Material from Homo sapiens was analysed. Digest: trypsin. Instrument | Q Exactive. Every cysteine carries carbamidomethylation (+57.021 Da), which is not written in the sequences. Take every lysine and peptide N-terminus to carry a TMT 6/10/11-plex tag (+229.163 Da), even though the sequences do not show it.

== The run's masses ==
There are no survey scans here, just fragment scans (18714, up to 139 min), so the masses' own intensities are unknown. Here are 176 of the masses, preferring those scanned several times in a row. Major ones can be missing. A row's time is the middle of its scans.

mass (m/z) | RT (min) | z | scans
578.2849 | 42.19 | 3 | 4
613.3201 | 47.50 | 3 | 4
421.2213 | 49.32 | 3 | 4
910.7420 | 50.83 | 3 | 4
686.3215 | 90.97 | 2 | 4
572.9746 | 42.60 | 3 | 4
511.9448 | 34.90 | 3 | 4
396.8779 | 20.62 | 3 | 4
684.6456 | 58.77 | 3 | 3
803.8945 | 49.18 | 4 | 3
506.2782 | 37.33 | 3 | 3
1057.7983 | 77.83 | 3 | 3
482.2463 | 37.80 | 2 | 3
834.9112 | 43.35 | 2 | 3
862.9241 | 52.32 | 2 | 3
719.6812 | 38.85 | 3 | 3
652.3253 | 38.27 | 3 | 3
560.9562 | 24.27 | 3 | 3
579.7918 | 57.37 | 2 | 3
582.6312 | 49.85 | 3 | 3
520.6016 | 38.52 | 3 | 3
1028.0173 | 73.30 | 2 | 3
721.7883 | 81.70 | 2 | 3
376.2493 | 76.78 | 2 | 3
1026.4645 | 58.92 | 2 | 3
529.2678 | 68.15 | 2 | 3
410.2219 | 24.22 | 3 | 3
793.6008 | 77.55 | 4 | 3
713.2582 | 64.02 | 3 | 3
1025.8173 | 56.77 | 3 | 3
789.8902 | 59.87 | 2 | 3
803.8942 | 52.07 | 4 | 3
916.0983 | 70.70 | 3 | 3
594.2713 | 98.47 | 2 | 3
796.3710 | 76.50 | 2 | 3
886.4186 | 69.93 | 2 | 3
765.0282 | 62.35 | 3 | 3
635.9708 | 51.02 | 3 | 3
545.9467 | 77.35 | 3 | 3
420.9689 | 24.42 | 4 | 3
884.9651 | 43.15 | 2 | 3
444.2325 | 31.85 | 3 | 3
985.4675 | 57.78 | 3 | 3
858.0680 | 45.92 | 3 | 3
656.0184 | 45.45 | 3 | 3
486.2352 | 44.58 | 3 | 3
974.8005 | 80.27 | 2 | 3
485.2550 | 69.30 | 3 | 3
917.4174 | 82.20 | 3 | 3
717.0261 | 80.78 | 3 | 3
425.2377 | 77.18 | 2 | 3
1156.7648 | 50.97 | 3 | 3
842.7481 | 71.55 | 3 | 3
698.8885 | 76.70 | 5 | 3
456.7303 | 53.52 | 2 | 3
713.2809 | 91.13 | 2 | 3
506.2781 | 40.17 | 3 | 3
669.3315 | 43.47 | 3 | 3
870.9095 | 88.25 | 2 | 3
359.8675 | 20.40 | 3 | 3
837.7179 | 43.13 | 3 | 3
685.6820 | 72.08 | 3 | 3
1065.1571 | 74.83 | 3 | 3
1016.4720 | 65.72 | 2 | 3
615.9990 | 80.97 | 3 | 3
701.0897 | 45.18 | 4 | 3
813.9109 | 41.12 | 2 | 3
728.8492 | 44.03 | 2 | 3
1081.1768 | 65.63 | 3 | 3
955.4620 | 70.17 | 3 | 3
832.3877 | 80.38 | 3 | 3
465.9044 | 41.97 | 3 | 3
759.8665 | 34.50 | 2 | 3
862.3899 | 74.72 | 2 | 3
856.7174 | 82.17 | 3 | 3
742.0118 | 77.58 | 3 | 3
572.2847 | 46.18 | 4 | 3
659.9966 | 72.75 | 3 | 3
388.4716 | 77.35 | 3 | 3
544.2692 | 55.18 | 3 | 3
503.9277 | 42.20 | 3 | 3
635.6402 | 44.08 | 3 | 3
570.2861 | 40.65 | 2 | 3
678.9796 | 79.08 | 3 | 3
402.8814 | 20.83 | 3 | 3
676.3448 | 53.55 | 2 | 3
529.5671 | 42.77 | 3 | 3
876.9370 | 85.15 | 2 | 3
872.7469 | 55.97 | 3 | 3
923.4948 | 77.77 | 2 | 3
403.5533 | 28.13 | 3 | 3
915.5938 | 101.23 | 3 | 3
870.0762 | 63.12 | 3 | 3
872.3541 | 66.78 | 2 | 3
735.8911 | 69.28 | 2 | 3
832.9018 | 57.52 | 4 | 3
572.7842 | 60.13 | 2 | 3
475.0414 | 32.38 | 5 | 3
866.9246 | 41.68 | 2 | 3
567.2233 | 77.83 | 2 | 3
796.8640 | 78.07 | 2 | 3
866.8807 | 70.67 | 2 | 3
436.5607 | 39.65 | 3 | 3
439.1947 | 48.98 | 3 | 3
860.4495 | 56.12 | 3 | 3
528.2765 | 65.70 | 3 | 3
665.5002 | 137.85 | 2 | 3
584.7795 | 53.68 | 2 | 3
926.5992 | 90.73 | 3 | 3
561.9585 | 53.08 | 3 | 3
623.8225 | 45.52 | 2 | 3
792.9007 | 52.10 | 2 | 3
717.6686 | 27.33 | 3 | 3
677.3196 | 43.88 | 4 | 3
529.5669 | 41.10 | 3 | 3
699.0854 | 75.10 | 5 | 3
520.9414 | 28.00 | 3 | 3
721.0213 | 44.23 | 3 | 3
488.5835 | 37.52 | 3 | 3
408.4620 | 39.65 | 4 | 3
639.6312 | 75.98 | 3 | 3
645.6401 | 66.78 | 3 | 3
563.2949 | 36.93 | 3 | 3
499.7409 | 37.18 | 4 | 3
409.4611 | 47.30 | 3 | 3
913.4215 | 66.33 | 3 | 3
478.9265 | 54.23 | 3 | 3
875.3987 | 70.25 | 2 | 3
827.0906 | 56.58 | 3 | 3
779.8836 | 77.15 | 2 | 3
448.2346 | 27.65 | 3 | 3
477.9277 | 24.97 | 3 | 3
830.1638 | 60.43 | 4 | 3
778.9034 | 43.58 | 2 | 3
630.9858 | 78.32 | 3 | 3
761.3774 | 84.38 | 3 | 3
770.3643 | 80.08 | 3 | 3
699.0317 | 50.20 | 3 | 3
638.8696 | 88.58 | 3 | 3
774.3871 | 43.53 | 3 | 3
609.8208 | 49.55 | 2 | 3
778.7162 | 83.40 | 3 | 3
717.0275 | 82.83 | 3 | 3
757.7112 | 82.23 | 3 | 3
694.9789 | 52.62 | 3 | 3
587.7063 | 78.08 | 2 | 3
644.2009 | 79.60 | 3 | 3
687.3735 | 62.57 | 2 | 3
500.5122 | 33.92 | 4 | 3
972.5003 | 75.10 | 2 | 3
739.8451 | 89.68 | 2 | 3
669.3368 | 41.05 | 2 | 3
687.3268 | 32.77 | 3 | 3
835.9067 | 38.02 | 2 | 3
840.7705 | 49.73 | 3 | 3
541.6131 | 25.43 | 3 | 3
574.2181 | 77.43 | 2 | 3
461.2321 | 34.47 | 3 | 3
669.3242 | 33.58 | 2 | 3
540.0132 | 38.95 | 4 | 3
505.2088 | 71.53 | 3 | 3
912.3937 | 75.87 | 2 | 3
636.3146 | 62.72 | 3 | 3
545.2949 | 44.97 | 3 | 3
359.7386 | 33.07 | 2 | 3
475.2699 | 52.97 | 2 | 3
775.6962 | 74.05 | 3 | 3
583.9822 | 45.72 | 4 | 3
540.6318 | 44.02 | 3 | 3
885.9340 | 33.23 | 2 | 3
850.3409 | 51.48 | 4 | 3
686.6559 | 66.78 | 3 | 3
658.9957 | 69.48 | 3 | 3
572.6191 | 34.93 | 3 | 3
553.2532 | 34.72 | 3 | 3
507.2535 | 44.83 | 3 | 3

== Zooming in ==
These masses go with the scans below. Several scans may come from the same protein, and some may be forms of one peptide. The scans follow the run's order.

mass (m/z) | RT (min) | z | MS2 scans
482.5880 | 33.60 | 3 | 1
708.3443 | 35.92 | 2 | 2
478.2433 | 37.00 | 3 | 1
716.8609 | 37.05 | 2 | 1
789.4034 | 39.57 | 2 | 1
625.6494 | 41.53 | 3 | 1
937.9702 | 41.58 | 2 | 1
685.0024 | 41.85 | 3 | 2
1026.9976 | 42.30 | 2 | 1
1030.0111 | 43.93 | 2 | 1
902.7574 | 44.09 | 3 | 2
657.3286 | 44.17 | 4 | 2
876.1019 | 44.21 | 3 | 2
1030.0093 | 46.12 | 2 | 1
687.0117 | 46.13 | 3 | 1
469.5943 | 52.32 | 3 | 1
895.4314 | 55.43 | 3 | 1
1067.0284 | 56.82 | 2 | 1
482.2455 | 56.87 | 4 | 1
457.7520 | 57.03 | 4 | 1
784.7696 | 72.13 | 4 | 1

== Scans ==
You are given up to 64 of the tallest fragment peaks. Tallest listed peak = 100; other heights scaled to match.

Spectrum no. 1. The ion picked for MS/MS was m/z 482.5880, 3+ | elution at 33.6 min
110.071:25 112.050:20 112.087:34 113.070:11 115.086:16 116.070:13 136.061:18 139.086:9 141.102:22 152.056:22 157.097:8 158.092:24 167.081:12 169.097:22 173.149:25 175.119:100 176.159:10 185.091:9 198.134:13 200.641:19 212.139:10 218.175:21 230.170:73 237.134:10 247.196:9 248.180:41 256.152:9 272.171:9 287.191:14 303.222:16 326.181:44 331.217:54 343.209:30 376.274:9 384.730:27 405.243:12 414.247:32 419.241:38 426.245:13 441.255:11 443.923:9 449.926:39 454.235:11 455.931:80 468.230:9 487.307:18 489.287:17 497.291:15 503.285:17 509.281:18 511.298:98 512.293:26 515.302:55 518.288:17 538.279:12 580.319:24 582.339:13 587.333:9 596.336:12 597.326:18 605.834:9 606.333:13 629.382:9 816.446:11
Assignment: TPSPRS[Phospho]PAPAR
Match probability: 0.98
Ion assignments:
112.09  imm R-17
141.10  internal PA-28
157.10  internal PS-28
158.09  y1-17
167.08  internal PS-18
169.10  internal PA
175.12  y1
185.09  internal PS
230.17  whole tag
256.15  y5^2
303.22  a1
326.18  y3-17
331.22  b1
343.21  y3
384.73  b5^2
414.25  y4
419.24  b6-98^2
449.93  precursor-98^3
468.23  b6^2
487.31  a3
497.29  b3-18
503.29  b8-98^2
509.28  y10-98^2
511.30  y5
515.30  b3
580.32  y6-98
587.33  b10-98^2

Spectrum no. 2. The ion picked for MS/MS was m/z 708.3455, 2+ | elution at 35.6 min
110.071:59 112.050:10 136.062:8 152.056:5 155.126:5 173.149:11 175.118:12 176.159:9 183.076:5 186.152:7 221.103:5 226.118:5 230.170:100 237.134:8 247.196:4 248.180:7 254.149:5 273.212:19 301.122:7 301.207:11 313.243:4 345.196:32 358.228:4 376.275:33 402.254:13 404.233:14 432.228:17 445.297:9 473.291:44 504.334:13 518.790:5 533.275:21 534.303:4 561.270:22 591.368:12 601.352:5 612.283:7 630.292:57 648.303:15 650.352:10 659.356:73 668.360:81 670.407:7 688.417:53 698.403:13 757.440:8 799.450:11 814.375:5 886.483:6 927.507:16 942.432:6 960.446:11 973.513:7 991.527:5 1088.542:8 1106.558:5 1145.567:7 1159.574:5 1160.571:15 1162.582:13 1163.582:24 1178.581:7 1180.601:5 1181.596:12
Assignment: DSES[Phospho]PSQK
Match probability: 0.98
Ion assignments:
230.17  whole tag
345.20  b1
376.28  y1
404.23  a2
432.23  b2
504.33  y2
533.28  a3
561.27  b3
591.37  y3
630.29  b4-98
659.36  precursor-98^2
670.41  y4-18
688.42  y4
757.44  y5-98
814.38  b6-98
886.48  y6-98
942.43  b7-98
973.51  y7-98

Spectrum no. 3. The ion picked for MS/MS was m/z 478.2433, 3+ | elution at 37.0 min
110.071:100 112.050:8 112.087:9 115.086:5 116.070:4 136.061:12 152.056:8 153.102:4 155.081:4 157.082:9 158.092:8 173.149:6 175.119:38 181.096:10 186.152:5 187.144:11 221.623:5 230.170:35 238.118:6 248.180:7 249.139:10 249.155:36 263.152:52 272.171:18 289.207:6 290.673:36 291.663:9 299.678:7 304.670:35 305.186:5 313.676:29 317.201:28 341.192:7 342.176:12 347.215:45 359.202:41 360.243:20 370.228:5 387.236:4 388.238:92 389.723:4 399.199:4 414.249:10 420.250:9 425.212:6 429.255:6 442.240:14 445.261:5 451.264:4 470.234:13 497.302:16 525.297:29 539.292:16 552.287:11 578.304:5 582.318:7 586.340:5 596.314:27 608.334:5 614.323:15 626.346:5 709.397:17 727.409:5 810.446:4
Assignment: SAHTLGPT[Phospho]PSR
Match probability: 0.98
Ion assignments:
110.07  imm H
112.09  imm R-17
155.08  internal GP
158.09  y1-17
175.12  y1
221.62  y4-98^2
230.17  whole tag
263.15  b3^2
289.21  a1
304.67  b4-18^2
313.68  b4^2
317.20  b1
341.19  y3-18
342.18  y3-17
359.20  y3
360.24  a2
370.23  b2-18
388.24  b2
389.72  b6-18^2
442.24  y4-98
497.30  a3
525.30  b3
539.29  y5-98
596.31  y6-98
608.33  b4-18
626.35  b4
709.40  y7-98
810.45  y8-98

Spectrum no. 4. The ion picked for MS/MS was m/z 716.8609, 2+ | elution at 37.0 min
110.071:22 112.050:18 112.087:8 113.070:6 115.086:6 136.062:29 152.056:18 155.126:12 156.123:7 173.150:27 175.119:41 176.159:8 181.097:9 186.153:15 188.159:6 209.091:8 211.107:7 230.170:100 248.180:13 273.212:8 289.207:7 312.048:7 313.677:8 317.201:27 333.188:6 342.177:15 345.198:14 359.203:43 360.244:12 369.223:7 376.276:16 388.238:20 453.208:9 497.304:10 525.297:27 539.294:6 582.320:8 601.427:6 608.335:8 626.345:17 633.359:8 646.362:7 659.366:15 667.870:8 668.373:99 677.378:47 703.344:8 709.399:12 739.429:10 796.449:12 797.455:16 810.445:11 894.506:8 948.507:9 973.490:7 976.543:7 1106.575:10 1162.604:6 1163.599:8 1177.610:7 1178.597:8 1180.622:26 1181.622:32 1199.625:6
The same neutral mass as scan 3, in a different charge state and at about the same time. Recurring here: scan 3's b1, b2, b3, b4, y1 and y3.
Assignment: SAHTLGPT[Phospho]PSR
Match probability: 0.99
Ion assignments:
110.07  imm H
112.09  imm R-17
175.12  y1
230.17  whole tag
289.21  a1
317.20  b1
342.18  y3-17
359.20  y3
360.24  a2
388.24  b2
497.30  a3
525.30  b3
539.29  y5-98
608.34  b4-18
626.35  b4
667.87  precursor-98^2
709.40  y7-98
739.43  b5
796.45  b6
810.45  y8-98
976.54  b8-98

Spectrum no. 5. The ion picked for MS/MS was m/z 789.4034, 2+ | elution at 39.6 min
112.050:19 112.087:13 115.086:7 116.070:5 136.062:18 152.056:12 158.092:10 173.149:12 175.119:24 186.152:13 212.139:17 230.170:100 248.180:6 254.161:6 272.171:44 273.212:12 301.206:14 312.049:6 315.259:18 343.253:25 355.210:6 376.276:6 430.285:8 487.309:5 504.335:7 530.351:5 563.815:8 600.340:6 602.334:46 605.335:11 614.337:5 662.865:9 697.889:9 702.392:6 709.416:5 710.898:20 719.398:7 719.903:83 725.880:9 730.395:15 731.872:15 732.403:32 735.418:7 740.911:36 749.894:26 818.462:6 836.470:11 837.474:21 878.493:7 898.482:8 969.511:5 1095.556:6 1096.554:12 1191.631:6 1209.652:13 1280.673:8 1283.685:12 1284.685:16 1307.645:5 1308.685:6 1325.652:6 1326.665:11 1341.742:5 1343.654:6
Assignment: LSGDQPAART[Phospho]PR
Match probability: 0.99
Ion assignments:
112.09  imm R-17
158.09  y1-17
175.12  y1
230.17  whole tag
254.16  y2-18
272.17  y2
315.26  a1
343.25  b1
355.21  y3-98
430.29  b2
487.31  b3
602.33  b4
702.39  a5
730.40  b5
878.49  y8-98
898.48  b7
969.51  b8

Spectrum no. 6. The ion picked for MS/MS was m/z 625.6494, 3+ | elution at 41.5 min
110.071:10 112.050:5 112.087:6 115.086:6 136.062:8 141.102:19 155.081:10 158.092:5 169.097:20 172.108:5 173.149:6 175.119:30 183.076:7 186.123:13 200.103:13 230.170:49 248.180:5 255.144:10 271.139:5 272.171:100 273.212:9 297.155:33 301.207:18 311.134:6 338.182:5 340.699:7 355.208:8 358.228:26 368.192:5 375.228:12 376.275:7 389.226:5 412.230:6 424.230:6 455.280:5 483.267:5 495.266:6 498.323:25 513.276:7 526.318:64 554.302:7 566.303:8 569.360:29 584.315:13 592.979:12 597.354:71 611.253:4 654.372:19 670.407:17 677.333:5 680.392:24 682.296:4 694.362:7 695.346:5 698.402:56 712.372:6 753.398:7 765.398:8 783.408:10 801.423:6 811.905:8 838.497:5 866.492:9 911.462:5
Assignment: AGPAATPAQAQAAST[Phospho]PR
Match probability: 0.98
Ion assignments:
112.09  imm R-17
141.10  internal PA-28
155.08  internal GP
158.09  y1-17
169.10  internal PA
172.11  internal AQ-28
175.12  y1
200.10  internal AQ
230.17  whole tag
255.14  y2-17
271.14  internal AQA
272.17  y2
273.21  a1
297.16  internal PAQ
301.21  b1
355.21  y3-98
358.23  b2
368.19  internal PAQA
455.28  b3
498.32  a4
513.28  y5-98
526.32  b4
569.36  a5
584.32  y6-98
597.35  b5
611.25  y5
670.41  a6
680.39  b6-18
682.30  y6
698.40  b6
712.37  y7-98
783.41  y8-98
838.50  a8
866.49  b8
911.46  y9-98

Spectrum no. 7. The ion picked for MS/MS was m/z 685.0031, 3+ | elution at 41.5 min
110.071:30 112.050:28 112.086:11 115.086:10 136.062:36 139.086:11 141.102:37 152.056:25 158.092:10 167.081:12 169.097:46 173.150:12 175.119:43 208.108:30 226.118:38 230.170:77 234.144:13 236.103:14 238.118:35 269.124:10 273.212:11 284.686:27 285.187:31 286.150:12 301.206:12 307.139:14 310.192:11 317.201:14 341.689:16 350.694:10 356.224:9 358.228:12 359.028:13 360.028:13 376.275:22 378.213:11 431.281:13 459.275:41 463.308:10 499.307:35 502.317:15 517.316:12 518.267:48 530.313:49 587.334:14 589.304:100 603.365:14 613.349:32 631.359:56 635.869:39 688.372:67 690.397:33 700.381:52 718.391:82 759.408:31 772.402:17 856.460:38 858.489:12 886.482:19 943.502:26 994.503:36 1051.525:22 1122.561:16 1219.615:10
Assignment: AGTATSPAGSS[Phospho]PAVAGGTQR
Match probability: 0.90
Other possibilities: AGTATSPAGS[Phospho]SPAVAGGTQR [0.05]
Positional isomers that this scan does not fully resolve.
Ion assignments (best match):
112.09  imm R-17
141.10  internal PA-28
158.09  y1-17
169.10  internal PA
175.12  y1
226.12  internal PAG
230.17  whole tag
273.21  a1
286.15  y2-17
301.21  b1
358.23  b2
431.28  a3
459.28  b3
502.32  a4
518.27  y5
530.31  b4
589.30  y6
603.37  a5
613.35  b5-18
631.36  b5
688.37  y7
690.40  a6
700.38  b6-18
718.39  b6
759.41  y8
856.46  y9
858.49  a8
886.48  b8
943.50  b9

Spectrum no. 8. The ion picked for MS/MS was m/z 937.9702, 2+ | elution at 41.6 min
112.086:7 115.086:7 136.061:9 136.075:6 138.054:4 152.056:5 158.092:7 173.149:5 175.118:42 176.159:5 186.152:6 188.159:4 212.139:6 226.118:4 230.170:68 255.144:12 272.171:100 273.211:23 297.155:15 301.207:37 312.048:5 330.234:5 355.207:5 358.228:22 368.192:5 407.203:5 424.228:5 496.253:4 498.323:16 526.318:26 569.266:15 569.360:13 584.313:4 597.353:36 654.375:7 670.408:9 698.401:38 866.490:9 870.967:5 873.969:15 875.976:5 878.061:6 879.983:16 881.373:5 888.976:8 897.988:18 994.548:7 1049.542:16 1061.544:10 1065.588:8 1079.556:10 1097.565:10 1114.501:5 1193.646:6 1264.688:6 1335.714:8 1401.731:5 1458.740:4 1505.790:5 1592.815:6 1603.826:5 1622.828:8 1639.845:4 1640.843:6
The same neutral mass as scan 6, at another charge and at about the same time. The peaks in common include that scan's b1, b2, b4, b5, b6, b8, y1 and y2.
Assignment: AGPAATPAQAQAAST[Phospho]PR
Match probability: 0.95
Ion assignments:
112.09  imm R-17
158.09  y1-17
175.12  y1
226.12  internal GPA
230.17  whole tag
255.14  y2-17
272.17  y2
273.21  a1
297.16  internal PAQ
301.21  b1
330.23  a2
355.21  y3-98
358.23  b2
368.19  internal PAQA
496.25  internal PAQAQ
498.32  a4
526.32  b4
569.36  a5
584.31  y6-98
597.35  b5
670.41  a6
698.40  b6
866.49  b8
888.98  precursor-98^2
994.55  b9
1065.59  b10
1079.56  y11-98
1193.65  b11
1264.69  b12
1335.71  b13
1505.79  b15-98

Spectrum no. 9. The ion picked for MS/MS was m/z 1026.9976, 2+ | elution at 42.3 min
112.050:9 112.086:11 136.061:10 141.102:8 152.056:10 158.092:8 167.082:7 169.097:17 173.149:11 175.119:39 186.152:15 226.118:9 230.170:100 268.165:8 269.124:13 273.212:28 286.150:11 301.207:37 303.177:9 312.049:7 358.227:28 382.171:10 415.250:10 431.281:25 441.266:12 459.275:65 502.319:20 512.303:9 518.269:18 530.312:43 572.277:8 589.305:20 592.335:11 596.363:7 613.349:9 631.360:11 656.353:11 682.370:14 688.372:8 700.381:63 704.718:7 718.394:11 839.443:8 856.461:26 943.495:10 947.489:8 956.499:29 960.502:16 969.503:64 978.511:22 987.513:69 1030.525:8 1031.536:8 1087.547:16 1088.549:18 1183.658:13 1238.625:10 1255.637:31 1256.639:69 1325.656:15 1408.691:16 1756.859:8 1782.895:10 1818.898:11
Same neutral mass as scan 7, in a different charge state. A modification may sit on another residue here, which would move the fragments between the two sites. The peaks in common include that scan's b3, b4, b5, y1, y5, y6, y7 and y9.
Assignment: AGTATS[Phospho]PAGSSPAVAGGTQR
Match probability: 0.99
Ion assignments:
112.09  imm R-17
141.10  internal PA-28
158.09  y1-17
169.10  internal PA
175.12  y1
226.12  internal PAG
230.17  whole tag
268.17  internal PAV
273.21  a1
286.15  y2-17
301.21  b1
303.18  y2
358.23  b2
431.28  a3
441.27  b3-18
459.28  b3
502.32  a4
512.30  b4-18
518.27  y5
530.31  b4
572.28  y6-17
589.31  y6
613.35  b5-18
631.36  b5
688.37  y7
700.38  b6-98
839.44  y9-17
856.46  y9
943.50  y10
1030.53  y11
1031.54  y11 M+1
1087.55  y12
1088.55  y12 M+1
1255.64  y14

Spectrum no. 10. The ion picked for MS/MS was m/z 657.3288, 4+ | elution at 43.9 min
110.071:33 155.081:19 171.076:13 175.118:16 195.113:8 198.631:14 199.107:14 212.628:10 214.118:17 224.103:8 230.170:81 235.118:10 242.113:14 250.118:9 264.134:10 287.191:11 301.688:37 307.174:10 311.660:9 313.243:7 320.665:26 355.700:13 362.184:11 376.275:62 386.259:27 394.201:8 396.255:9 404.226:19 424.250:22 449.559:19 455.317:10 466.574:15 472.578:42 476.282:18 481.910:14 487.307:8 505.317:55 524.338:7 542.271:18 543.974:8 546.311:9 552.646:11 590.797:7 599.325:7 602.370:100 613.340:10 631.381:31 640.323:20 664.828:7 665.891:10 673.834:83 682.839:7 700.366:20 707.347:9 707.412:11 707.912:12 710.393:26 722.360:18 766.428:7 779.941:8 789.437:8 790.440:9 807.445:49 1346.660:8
Assignment: GHTDTEGRPPS[Phospho]PPPTSTPEK
Match probability: 0.95
Ion assignments:
110.07  imm H
195.11  internal PP
199.11  internal PT
212.63  b2^2
230.17  whole tag
287.19  b1
301.69  y3^2
311.66  b4-18^2
320.67  b4^2
362.18  b5-18^2
376.28  y1
394.20  b9^3
396.26  a2
424.25  b2
487.31  y2-18
505.32  y2
542.27  b8^2
590.80  b9^2
602.37  y3
640.32  b4
673.83  b11-98^2
722.36  b12-98^2
1346.66  b11-98

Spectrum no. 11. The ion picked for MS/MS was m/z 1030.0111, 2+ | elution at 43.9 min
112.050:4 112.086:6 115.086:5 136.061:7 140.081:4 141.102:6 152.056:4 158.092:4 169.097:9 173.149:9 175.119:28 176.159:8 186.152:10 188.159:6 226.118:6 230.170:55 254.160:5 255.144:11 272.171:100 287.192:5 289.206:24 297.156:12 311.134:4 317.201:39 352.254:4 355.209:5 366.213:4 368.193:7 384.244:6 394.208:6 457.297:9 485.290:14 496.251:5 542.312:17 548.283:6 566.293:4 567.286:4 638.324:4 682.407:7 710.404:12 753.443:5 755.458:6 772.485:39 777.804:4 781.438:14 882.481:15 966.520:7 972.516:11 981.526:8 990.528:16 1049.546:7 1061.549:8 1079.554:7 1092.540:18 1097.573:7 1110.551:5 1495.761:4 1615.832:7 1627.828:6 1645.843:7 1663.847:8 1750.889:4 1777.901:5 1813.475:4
Compared with scan 6, this peptide measures about 184.08 Da heavier. Shared peaks include that scan's y1 and y2. Shifted by that mass: scan 6's b1 to 485.29 (b3 here), b2 to 542.31 (b4 here), b4 to 710.40 (b6 here), b5 to 781.44 (b7 here), b6 to 882.48 (b8 here).
Assignment: SPAGPAATPAQAQAAST[Phospho]PR
Match probability: 0.95
Ion assignments:
112.09  imm R-17
141.10  internal PA-28
158.09  y1-17
169.10  internal PA
175.12  y1
226.12  internal PAG
230.17  whole tag
254.16  y2-18
255.14  y2-17
272.17  y2
289.21  a1
297.16  internal PAQ
317.20  b1
355.21  y3-98
368.19  internal PAQA
394.21  internal PAGPA
457.30  a3
485.29  b3
496.25  internal PAQAQ
542.31  b4
567.29  internal PAQAQA
682.41  a6
710.40  b6
753.44  a7
781.44  b7
882.48  b8
1079.55  y11-98

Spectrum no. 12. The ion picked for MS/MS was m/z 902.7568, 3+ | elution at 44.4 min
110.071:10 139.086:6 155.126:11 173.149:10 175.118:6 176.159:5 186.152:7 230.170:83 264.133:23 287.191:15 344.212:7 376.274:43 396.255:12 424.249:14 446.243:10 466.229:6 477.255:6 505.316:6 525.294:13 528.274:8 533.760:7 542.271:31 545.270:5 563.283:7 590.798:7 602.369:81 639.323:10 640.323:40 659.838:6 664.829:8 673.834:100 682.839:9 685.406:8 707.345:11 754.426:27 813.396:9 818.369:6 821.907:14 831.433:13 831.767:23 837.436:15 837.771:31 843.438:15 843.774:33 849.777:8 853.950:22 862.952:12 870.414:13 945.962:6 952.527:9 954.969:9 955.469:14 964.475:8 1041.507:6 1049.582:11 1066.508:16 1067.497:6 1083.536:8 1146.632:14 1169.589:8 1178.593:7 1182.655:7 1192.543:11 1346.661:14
Relative to scan 10, the neutral mass is about 79.96 Da heavier. Recurring here: that scan's b1, b2, b4, b8^2, b9^2, y1, y2 and y3.
Assignment: GHTDTEGRPPS[Phospho]PPPTST[Phospho]PEK
Match probability: 0.55
Other possibilities: GHTDTEGRPPS[Phospho]PPPT[Phospho]STPEK [0.15]; GHTDTEGRPPSPPPTS[Phospho]T[Phospho]PEK [0.15]; GHTDTEGRPPS[Phospho]PPPTS[Phospho]TPEK [0.05]
Positional isomers that this scan does not fully resolve.
Ion assignments (best match):
110.07  imm H
230.17  whole tag
287.19  b1
376.27  y1
396.26  a2
424.25  b2
505.32  y2
525.29  b3
533.76  b8-17^2
542.27  b8^2
590.80  b9^2
602.37  y3
639.32  b10^2
640.32  b4
673.83  b11-98^2
685.41  y4-98
870.41  b6
1066.51  b8-17
1083.54  b8
1346.66  b11-98

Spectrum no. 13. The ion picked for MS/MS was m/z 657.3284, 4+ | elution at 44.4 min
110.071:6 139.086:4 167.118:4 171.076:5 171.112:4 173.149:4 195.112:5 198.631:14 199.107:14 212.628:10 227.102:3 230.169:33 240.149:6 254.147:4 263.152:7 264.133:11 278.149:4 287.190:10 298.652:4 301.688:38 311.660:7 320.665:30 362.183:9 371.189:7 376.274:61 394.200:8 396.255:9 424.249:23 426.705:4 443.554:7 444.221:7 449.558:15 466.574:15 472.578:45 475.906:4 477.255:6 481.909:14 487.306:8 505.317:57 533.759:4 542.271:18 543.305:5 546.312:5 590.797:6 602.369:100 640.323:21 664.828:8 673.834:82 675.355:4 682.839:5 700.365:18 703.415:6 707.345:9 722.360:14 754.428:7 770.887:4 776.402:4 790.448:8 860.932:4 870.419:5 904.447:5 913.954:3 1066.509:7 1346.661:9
Same precursor as scan 10. Recurring here: scan 10's b4^2, b8^2, b9^2, b9^3, y1, y2, y3 and y3^2.
Assignment: GHTDTEGRPPS[Phospho]PPPTSTPEK
Match probability: 0.99
Ion assignments:
110.07  imm H
167.12  internal PP-28
171.11  internal PT-28
195.11  internal PP
199.11  internal PT
212.63  b2^2
227.10  internal PE
230.17  whole tag
254.15  b3-18^2
263.15  b3^2
287.19  b1
301.69  y3^2
311.66  b4-18^2
320.67  b4^2
362.18  b5-18^2
371.19  b5^2
376.27  y1
394.20  b9^3
396.26  a2
424.25  b2
426.71  b6-18^2
444.22  internal TEGR
487.31  y2-18
505.32  y2
533.76  b8-17^2
542.27  b8^2
543.31  y8^2
590.80  b9^2
602.37  y3
640.32  b4
673.83  b11-98^2
703.42  y4
722.36  b12-98^2
770.89  b13-98^2
790.45  y5
870.42  b6
1066.51  b8-17
1346.66  b11-98

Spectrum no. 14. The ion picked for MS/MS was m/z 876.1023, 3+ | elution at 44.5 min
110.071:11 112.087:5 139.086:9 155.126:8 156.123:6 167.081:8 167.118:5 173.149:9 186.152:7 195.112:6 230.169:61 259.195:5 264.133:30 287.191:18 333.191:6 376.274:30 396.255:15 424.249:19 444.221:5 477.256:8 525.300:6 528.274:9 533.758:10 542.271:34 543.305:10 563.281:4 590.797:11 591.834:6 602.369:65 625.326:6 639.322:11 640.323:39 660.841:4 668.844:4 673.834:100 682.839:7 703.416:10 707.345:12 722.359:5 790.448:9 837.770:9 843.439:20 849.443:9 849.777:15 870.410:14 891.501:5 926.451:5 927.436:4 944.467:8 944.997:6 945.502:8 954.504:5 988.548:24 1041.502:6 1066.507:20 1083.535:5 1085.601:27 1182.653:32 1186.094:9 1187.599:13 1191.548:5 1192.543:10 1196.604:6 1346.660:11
The same neutral mass as scan 13, at another charge and at about the same time. Shared peaks include scan 13's b6, b8^2, b9^2, y1, y3, y4, y5 and y8^2.
Assignment: GHTDTEGRPPS[Phospho]PPPTSTPEK
Match probability: 0.99
Ion assignments:
110.07  imm H
112.09  imm R-17
167.12  internal PP-28
195.11  internal PP
230.17  whole tag
259.20  a1
287.19  b1
376.27  y1
396.26  a2
424.25  b2
444.22  internal TEGR
525.30  b3
533.76  b8-17^2
542.27  b8^2
543.31  y8^2
590.80  b9^2
591.83  y9^2
602.37  y3
639.32  b10^2
640.32  b4
673.83  b11-98^2
703.42  y4
722.36  b12-98^2
790.45  y5
843.44  precursor-98^3
870.41  b6
891.50  y6
927.44  b7
945.00  y16-98^2
945.50  y16-98^2 M+1
988.55  y7
1066.51  b8-17
1083.54  b8
1085.60  y8
1182.65  y9
1346.66  b11-98

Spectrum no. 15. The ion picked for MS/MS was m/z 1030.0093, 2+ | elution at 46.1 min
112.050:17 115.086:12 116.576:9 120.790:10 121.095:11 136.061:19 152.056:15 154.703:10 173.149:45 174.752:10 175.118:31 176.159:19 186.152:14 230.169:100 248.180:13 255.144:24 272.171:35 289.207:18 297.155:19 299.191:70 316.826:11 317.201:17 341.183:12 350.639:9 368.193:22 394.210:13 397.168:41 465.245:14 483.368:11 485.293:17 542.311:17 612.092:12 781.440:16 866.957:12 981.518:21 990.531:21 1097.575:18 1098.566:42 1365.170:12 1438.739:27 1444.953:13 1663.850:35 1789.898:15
Same precursor as scan 11, but 2 min later. A modification may sit on another residue here, which would move the fragments between the two sites. The peaks in common include that scan's b1, b3, b4, b7, y1 and y2.
Assignment: SPAGPAAT[Phospho]PAQAQAASTPR
Match probability: 0.85
Ion assignments:
175.12  y1
230.17  whole tag
255.14  y2-17
272.17  y2
289.21  a1
297.16  internal PAQ
317.20  b1
368.19  internal PAQA
394.21  internal PAGPA
465.25  y9^2
485.29  b3
542.31  b4
781.44  b7
1097.58  y11

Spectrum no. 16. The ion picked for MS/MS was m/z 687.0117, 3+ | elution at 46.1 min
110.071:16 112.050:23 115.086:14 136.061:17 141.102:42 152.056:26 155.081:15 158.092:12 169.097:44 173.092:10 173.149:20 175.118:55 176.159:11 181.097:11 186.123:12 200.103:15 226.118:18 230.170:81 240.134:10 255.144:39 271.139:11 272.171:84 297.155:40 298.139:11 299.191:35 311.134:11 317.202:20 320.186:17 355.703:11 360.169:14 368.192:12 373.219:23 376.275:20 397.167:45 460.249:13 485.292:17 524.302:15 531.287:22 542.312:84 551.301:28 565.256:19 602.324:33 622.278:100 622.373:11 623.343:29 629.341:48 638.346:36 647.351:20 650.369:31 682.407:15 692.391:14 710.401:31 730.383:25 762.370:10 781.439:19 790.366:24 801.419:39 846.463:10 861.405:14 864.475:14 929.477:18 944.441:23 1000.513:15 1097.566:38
The same neutral mass as scan 11, at another charge, but 2 min later. A modification may sit on another residue here, which would move the fragments between the two sites. Recurring here: that scan's b1, b3, b4, b6, b7, y1 and y2.
Assignment: SPAGPAAT[Phospho]PAQAQAASTPR
Match probability: 0.90
Other possibilities: S[Phospho]PAGPAATPAQAQAASTPR [0.05]
Positional isomers that this scan does not fully resolve.
Ion assignments (best match):
158.09  y1-17
175.12  y1
226.12  internal PAG
230.17  whole tag
240.13  internal PAA
255.14  y2-17
271.14  internal AQA
272.17  y2
297.16  internal PAQ
317.20  b1
368.19  internal PAQA
373.22  y3
460.25  y4
485.29  b3
524.30  b4-18
531.29  y5
542.31  b4
602.32  y6
682.41  a6
692.39  b6-18
710.40  b6
730.38  y7
781.44  b7
801.42  y8
864.48  b8-98
929.48  y9
944.44  b8-18
1000.51  y10
1097.57  y11

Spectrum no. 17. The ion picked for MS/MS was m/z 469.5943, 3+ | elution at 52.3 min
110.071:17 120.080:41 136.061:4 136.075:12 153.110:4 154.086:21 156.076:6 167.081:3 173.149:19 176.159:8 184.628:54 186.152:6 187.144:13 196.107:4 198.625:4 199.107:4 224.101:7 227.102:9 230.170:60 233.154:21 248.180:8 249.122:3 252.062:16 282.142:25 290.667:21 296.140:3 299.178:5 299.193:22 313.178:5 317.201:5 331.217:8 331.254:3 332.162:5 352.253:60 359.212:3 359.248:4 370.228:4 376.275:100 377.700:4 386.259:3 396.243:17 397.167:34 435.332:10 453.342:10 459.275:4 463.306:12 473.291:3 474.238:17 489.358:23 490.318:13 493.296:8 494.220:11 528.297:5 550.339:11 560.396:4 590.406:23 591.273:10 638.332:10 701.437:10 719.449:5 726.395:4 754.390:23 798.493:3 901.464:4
Assignment: S[Phospho]PPPETIK
Match probability: 0.95
Ion assignments:
230.17  whole tag
359.25  y1-17
376.28  y1
396.24  b2-98
397.17  b1
489.36  y2
493.30  b3-98
494.22  b2
590.41  y3
591.27  b3
701.44  y4-18
719.45  y4
798.49  y5-18

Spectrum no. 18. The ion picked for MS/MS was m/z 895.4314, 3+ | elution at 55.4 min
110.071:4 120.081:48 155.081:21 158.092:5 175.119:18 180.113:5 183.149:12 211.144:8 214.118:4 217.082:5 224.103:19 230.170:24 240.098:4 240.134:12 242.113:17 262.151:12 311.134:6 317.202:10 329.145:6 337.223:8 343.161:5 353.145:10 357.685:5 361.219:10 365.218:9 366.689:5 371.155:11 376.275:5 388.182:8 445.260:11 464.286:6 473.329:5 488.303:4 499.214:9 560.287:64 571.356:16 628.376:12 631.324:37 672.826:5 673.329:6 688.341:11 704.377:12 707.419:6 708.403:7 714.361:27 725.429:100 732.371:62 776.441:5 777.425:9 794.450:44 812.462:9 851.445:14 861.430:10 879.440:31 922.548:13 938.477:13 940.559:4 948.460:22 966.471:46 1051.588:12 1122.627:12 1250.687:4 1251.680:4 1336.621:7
Assignment: QDSATQWFTGIIT[Phospho]HHDLFTR picked at isotope +1
Match probability: 0.25
Other possibilities: QDSATQWFT[Phospho]GIITHHDLFTR picked at isotope +1 [0.05]
Positional isomers that this scan does not fully resolve.
Ion assignments (best match):
110.07  imm H
120.08  imm F
158.09  y1-17
175.12  y1
230.17  whole tag
388.18  internal SATQ
445.26  a2
560.29  b3
631.32  b4
704.38  a5
714.36  b5-18
732.37  b5

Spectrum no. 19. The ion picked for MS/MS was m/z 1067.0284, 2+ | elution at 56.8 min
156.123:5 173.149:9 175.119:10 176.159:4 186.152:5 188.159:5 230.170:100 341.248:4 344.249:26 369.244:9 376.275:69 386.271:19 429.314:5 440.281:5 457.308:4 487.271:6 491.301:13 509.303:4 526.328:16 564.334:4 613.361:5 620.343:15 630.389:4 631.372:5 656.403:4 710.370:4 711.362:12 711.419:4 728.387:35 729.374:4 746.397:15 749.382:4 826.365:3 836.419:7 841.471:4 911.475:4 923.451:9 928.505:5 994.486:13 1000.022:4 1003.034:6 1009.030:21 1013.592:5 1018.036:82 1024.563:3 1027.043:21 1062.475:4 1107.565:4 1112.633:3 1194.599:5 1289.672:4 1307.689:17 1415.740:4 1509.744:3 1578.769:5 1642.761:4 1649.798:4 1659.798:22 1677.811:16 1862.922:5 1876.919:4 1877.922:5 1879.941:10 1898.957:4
Assignment: RAS[Phospho]SDLSIASSEEDK
Match probability: 0.85
Other possibilities: RASSDLS[Phospho]IASSEEDK [0.10]; RASS[Phospho]DLSIASSEEDK [0.05]
Positional isomers that this scan does not fully resolve.
Ion assignments (best match):
230.17  whole tag
376.28  y1
386.27  b1
429.31  a2
440.28  b2-17
457.31  b2
491.30  y2
526.33  b3-98
613.36  b4-98
620.34  y3
728.39  b5-98
749.38  y4
826.37  b5
836.42  y5
841.47  b6-98
923.45  y6
928.51  b7-98
994.49  y7
1018.04  precursor-98^2
1107.57  y8
1112.63  b9-98
1194.60  y9
1289.67  y10-18
1307.69  y10
1415.74  b12-98
1509.74  y12
1578.77  y13-98
1642.76  b13
1649.80  y14-98
1659.80  b14-98

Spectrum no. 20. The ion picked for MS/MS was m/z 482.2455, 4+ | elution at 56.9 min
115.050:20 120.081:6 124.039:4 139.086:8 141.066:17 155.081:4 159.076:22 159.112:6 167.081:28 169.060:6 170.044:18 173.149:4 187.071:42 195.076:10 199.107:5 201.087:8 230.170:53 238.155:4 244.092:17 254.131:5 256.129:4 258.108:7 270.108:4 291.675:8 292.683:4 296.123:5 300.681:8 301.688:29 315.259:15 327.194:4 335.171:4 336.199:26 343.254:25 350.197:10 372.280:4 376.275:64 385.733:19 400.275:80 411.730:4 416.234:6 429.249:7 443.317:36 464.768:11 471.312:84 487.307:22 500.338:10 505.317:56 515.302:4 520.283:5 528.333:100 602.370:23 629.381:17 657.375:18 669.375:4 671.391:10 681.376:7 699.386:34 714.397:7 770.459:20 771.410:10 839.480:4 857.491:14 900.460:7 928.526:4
Assignment: LGAGEGGEASVS[Phospho]PEK
Match probability: 0.99
Ion assignments:
115.05  internal GG
141.07  internal AS-18
159.08  internal AS
169.06  internal GE-18
187.07  internal GE
201.09  internal EA
230.17  whole tag
244.09  internal GEG
258.11  internal AGE
292.68  y3-18^2
301.69  y3^2
315.26  a1
336.20  y4-98^2
343.25  b1
372.28  a2
376.28  y1
385.73  y5-98^2
400.28  b2
429.25  y6-98^2
443.32  a3
464.77  y7-98^2
471.31  b3
487.31  y2-18
500.34  a4
505.32  y2
528.33  b4
602.37  y3
629.38  a5
657.38  b5
671.39  y4-98
714.40  b6
770.46  y5-98
857.49  y6-98
900.46  b8
928.53  y7-98

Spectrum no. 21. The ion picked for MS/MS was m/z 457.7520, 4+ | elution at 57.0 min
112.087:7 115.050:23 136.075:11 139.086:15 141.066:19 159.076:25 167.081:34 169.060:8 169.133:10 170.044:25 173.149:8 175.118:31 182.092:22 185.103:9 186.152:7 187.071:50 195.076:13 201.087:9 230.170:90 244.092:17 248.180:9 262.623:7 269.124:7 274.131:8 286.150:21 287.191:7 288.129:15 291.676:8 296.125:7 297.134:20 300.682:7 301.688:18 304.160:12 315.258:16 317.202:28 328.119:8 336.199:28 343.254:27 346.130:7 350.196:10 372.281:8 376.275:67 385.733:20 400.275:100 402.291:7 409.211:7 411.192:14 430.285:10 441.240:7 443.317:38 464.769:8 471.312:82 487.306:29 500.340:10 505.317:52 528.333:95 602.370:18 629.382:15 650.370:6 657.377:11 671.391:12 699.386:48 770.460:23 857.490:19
Relative to scan 20, this peptide measures about 97.97 Da lighter. Shared peaks include scan 20's b2, b3, b4, b5, y1, y2, y3 and y3^2.
Assignment: LGAGEGGEASVS[Dehydrated]PEK
Match probability: 0.90
Ion assignments:
115.05  internal GG
139.09  internal S[Dehydrated]P-28
141.07  internal AS-18
159.08  internal AS
167.08  internal S[Dehydrated]P
169.06  internal GE-18
187.07  internal GE
201.09  internal EA
230.17  whole tag
244.09  internal GEG
296.13  internal S[Dehydrated]PE
301.69  y3^2
315.26  a1
336.20  y4^2
343.25  b1
372.28  a2
376.28  y1
385.73  y5^2
400.28  b2
443.32  a3
464.77  y7^2
471.31  b3
487.31  y2-18
500.34  a4
505.32  y2
528.33  b4
602.37  y3
629.38  a5
657.38  b5
671.39  y4
770.46  y5
857.49  y6

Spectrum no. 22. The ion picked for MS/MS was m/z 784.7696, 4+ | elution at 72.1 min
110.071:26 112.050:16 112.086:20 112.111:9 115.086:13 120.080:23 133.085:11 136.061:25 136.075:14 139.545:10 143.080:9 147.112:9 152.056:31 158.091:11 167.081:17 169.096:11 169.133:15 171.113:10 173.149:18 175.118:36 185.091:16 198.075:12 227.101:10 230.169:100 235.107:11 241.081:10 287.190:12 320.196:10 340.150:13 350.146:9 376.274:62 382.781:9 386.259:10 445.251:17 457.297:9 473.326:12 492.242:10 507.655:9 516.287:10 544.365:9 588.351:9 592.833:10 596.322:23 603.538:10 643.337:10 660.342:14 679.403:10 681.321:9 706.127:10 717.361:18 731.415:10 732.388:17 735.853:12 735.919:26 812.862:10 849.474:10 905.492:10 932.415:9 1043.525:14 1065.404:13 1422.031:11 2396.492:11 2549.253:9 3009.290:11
Assignment: none found

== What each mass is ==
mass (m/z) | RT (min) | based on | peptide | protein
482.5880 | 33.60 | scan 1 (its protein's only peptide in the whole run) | TPSPRS[Phospho]PAPAR | ZFPM1 (rests on one peptide)
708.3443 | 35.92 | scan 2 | DSES[Phospho]PSQK | TCOF1
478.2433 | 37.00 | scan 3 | SAHTLGPT[Phospho]PSR | TCOF1
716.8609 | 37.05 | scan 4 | SAHTLGPT[Phospho]PSR | TCOF1
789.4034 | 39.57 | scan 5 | LSGDQPAART[Phospho]PR | TCOF1
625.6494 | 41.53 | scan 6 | AGPAATPAQAQAAST[Phospho]PR | TCOF1
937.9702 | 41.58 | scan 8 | AGPAATPAQAQAAST[Phospho]PR | TCOF1
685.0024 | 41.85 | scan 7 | AGTATSPAGSS[Phospho]PAVAGGTQR (site uncertain) | TCOF1
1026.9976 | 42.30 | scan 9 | AGTATS[Phospho]PAGSSPAVAGGTQR | TCOF1
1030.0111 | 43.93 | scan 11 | SPAGPAATPAQAQAAST[Phospho]PR | TCOF1
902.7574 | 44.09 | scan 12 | GHTDTEGRPPS[Phospho]PPPTST[Phospho]PEK (site uncertain) | HSF1
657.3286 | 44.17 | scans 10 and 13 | GHTDTEGRPPS[Phospho]PPPTSTPEK | HSF1
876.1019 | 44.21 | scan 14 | GHTDTEGRPPS[Phospho]PPPTSTPEK | HSF1
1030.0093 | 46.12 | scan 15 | SPAGPAAT[Phospho]PAQAQAASTPR | TCOF1
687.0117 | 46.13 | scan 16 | SPAGPAAT[Phospho]PAQAQAASTPR (site uncertain) | TCOF1
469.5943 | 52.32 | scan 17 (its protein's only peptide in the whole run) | S[Phospho]PPPETIK | JMJD1C (or a close relative) (rests on one peptide)
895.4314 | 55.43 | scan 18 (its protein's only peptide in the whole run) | QDSATQWFTGIIT[Phospho]HHDLFTR picked at isotope +1 (only a guess) | JMJD1C, if the peptide is right (rests on one peptide)
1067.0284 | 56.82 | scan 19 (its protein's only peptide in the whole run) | RAS[Phospho]SDLSIASSEEDK (site uncertain) | SLK (rests on one peptide)
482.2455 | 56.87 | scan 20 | LGAGEGGEASVS[Phospho]PEK | TCOF1
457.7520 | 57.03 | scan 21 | LGAGEGGEASVS[Dehydrated]PEK | TCOF1
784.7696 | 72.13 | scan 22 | unassigned | -

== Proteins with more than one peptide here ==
- Scans 2, 3, 4, 5, 6, 7, 8, 9, 11, 15, 16, 20 and 21: 7 peptides of Treacle protein (TCOF1, Q13428). These scans cover residues 669-688, 967-985, 1168-1178, 1349-1360, 1367-1381 and 1468-1475 of its 1488 residues.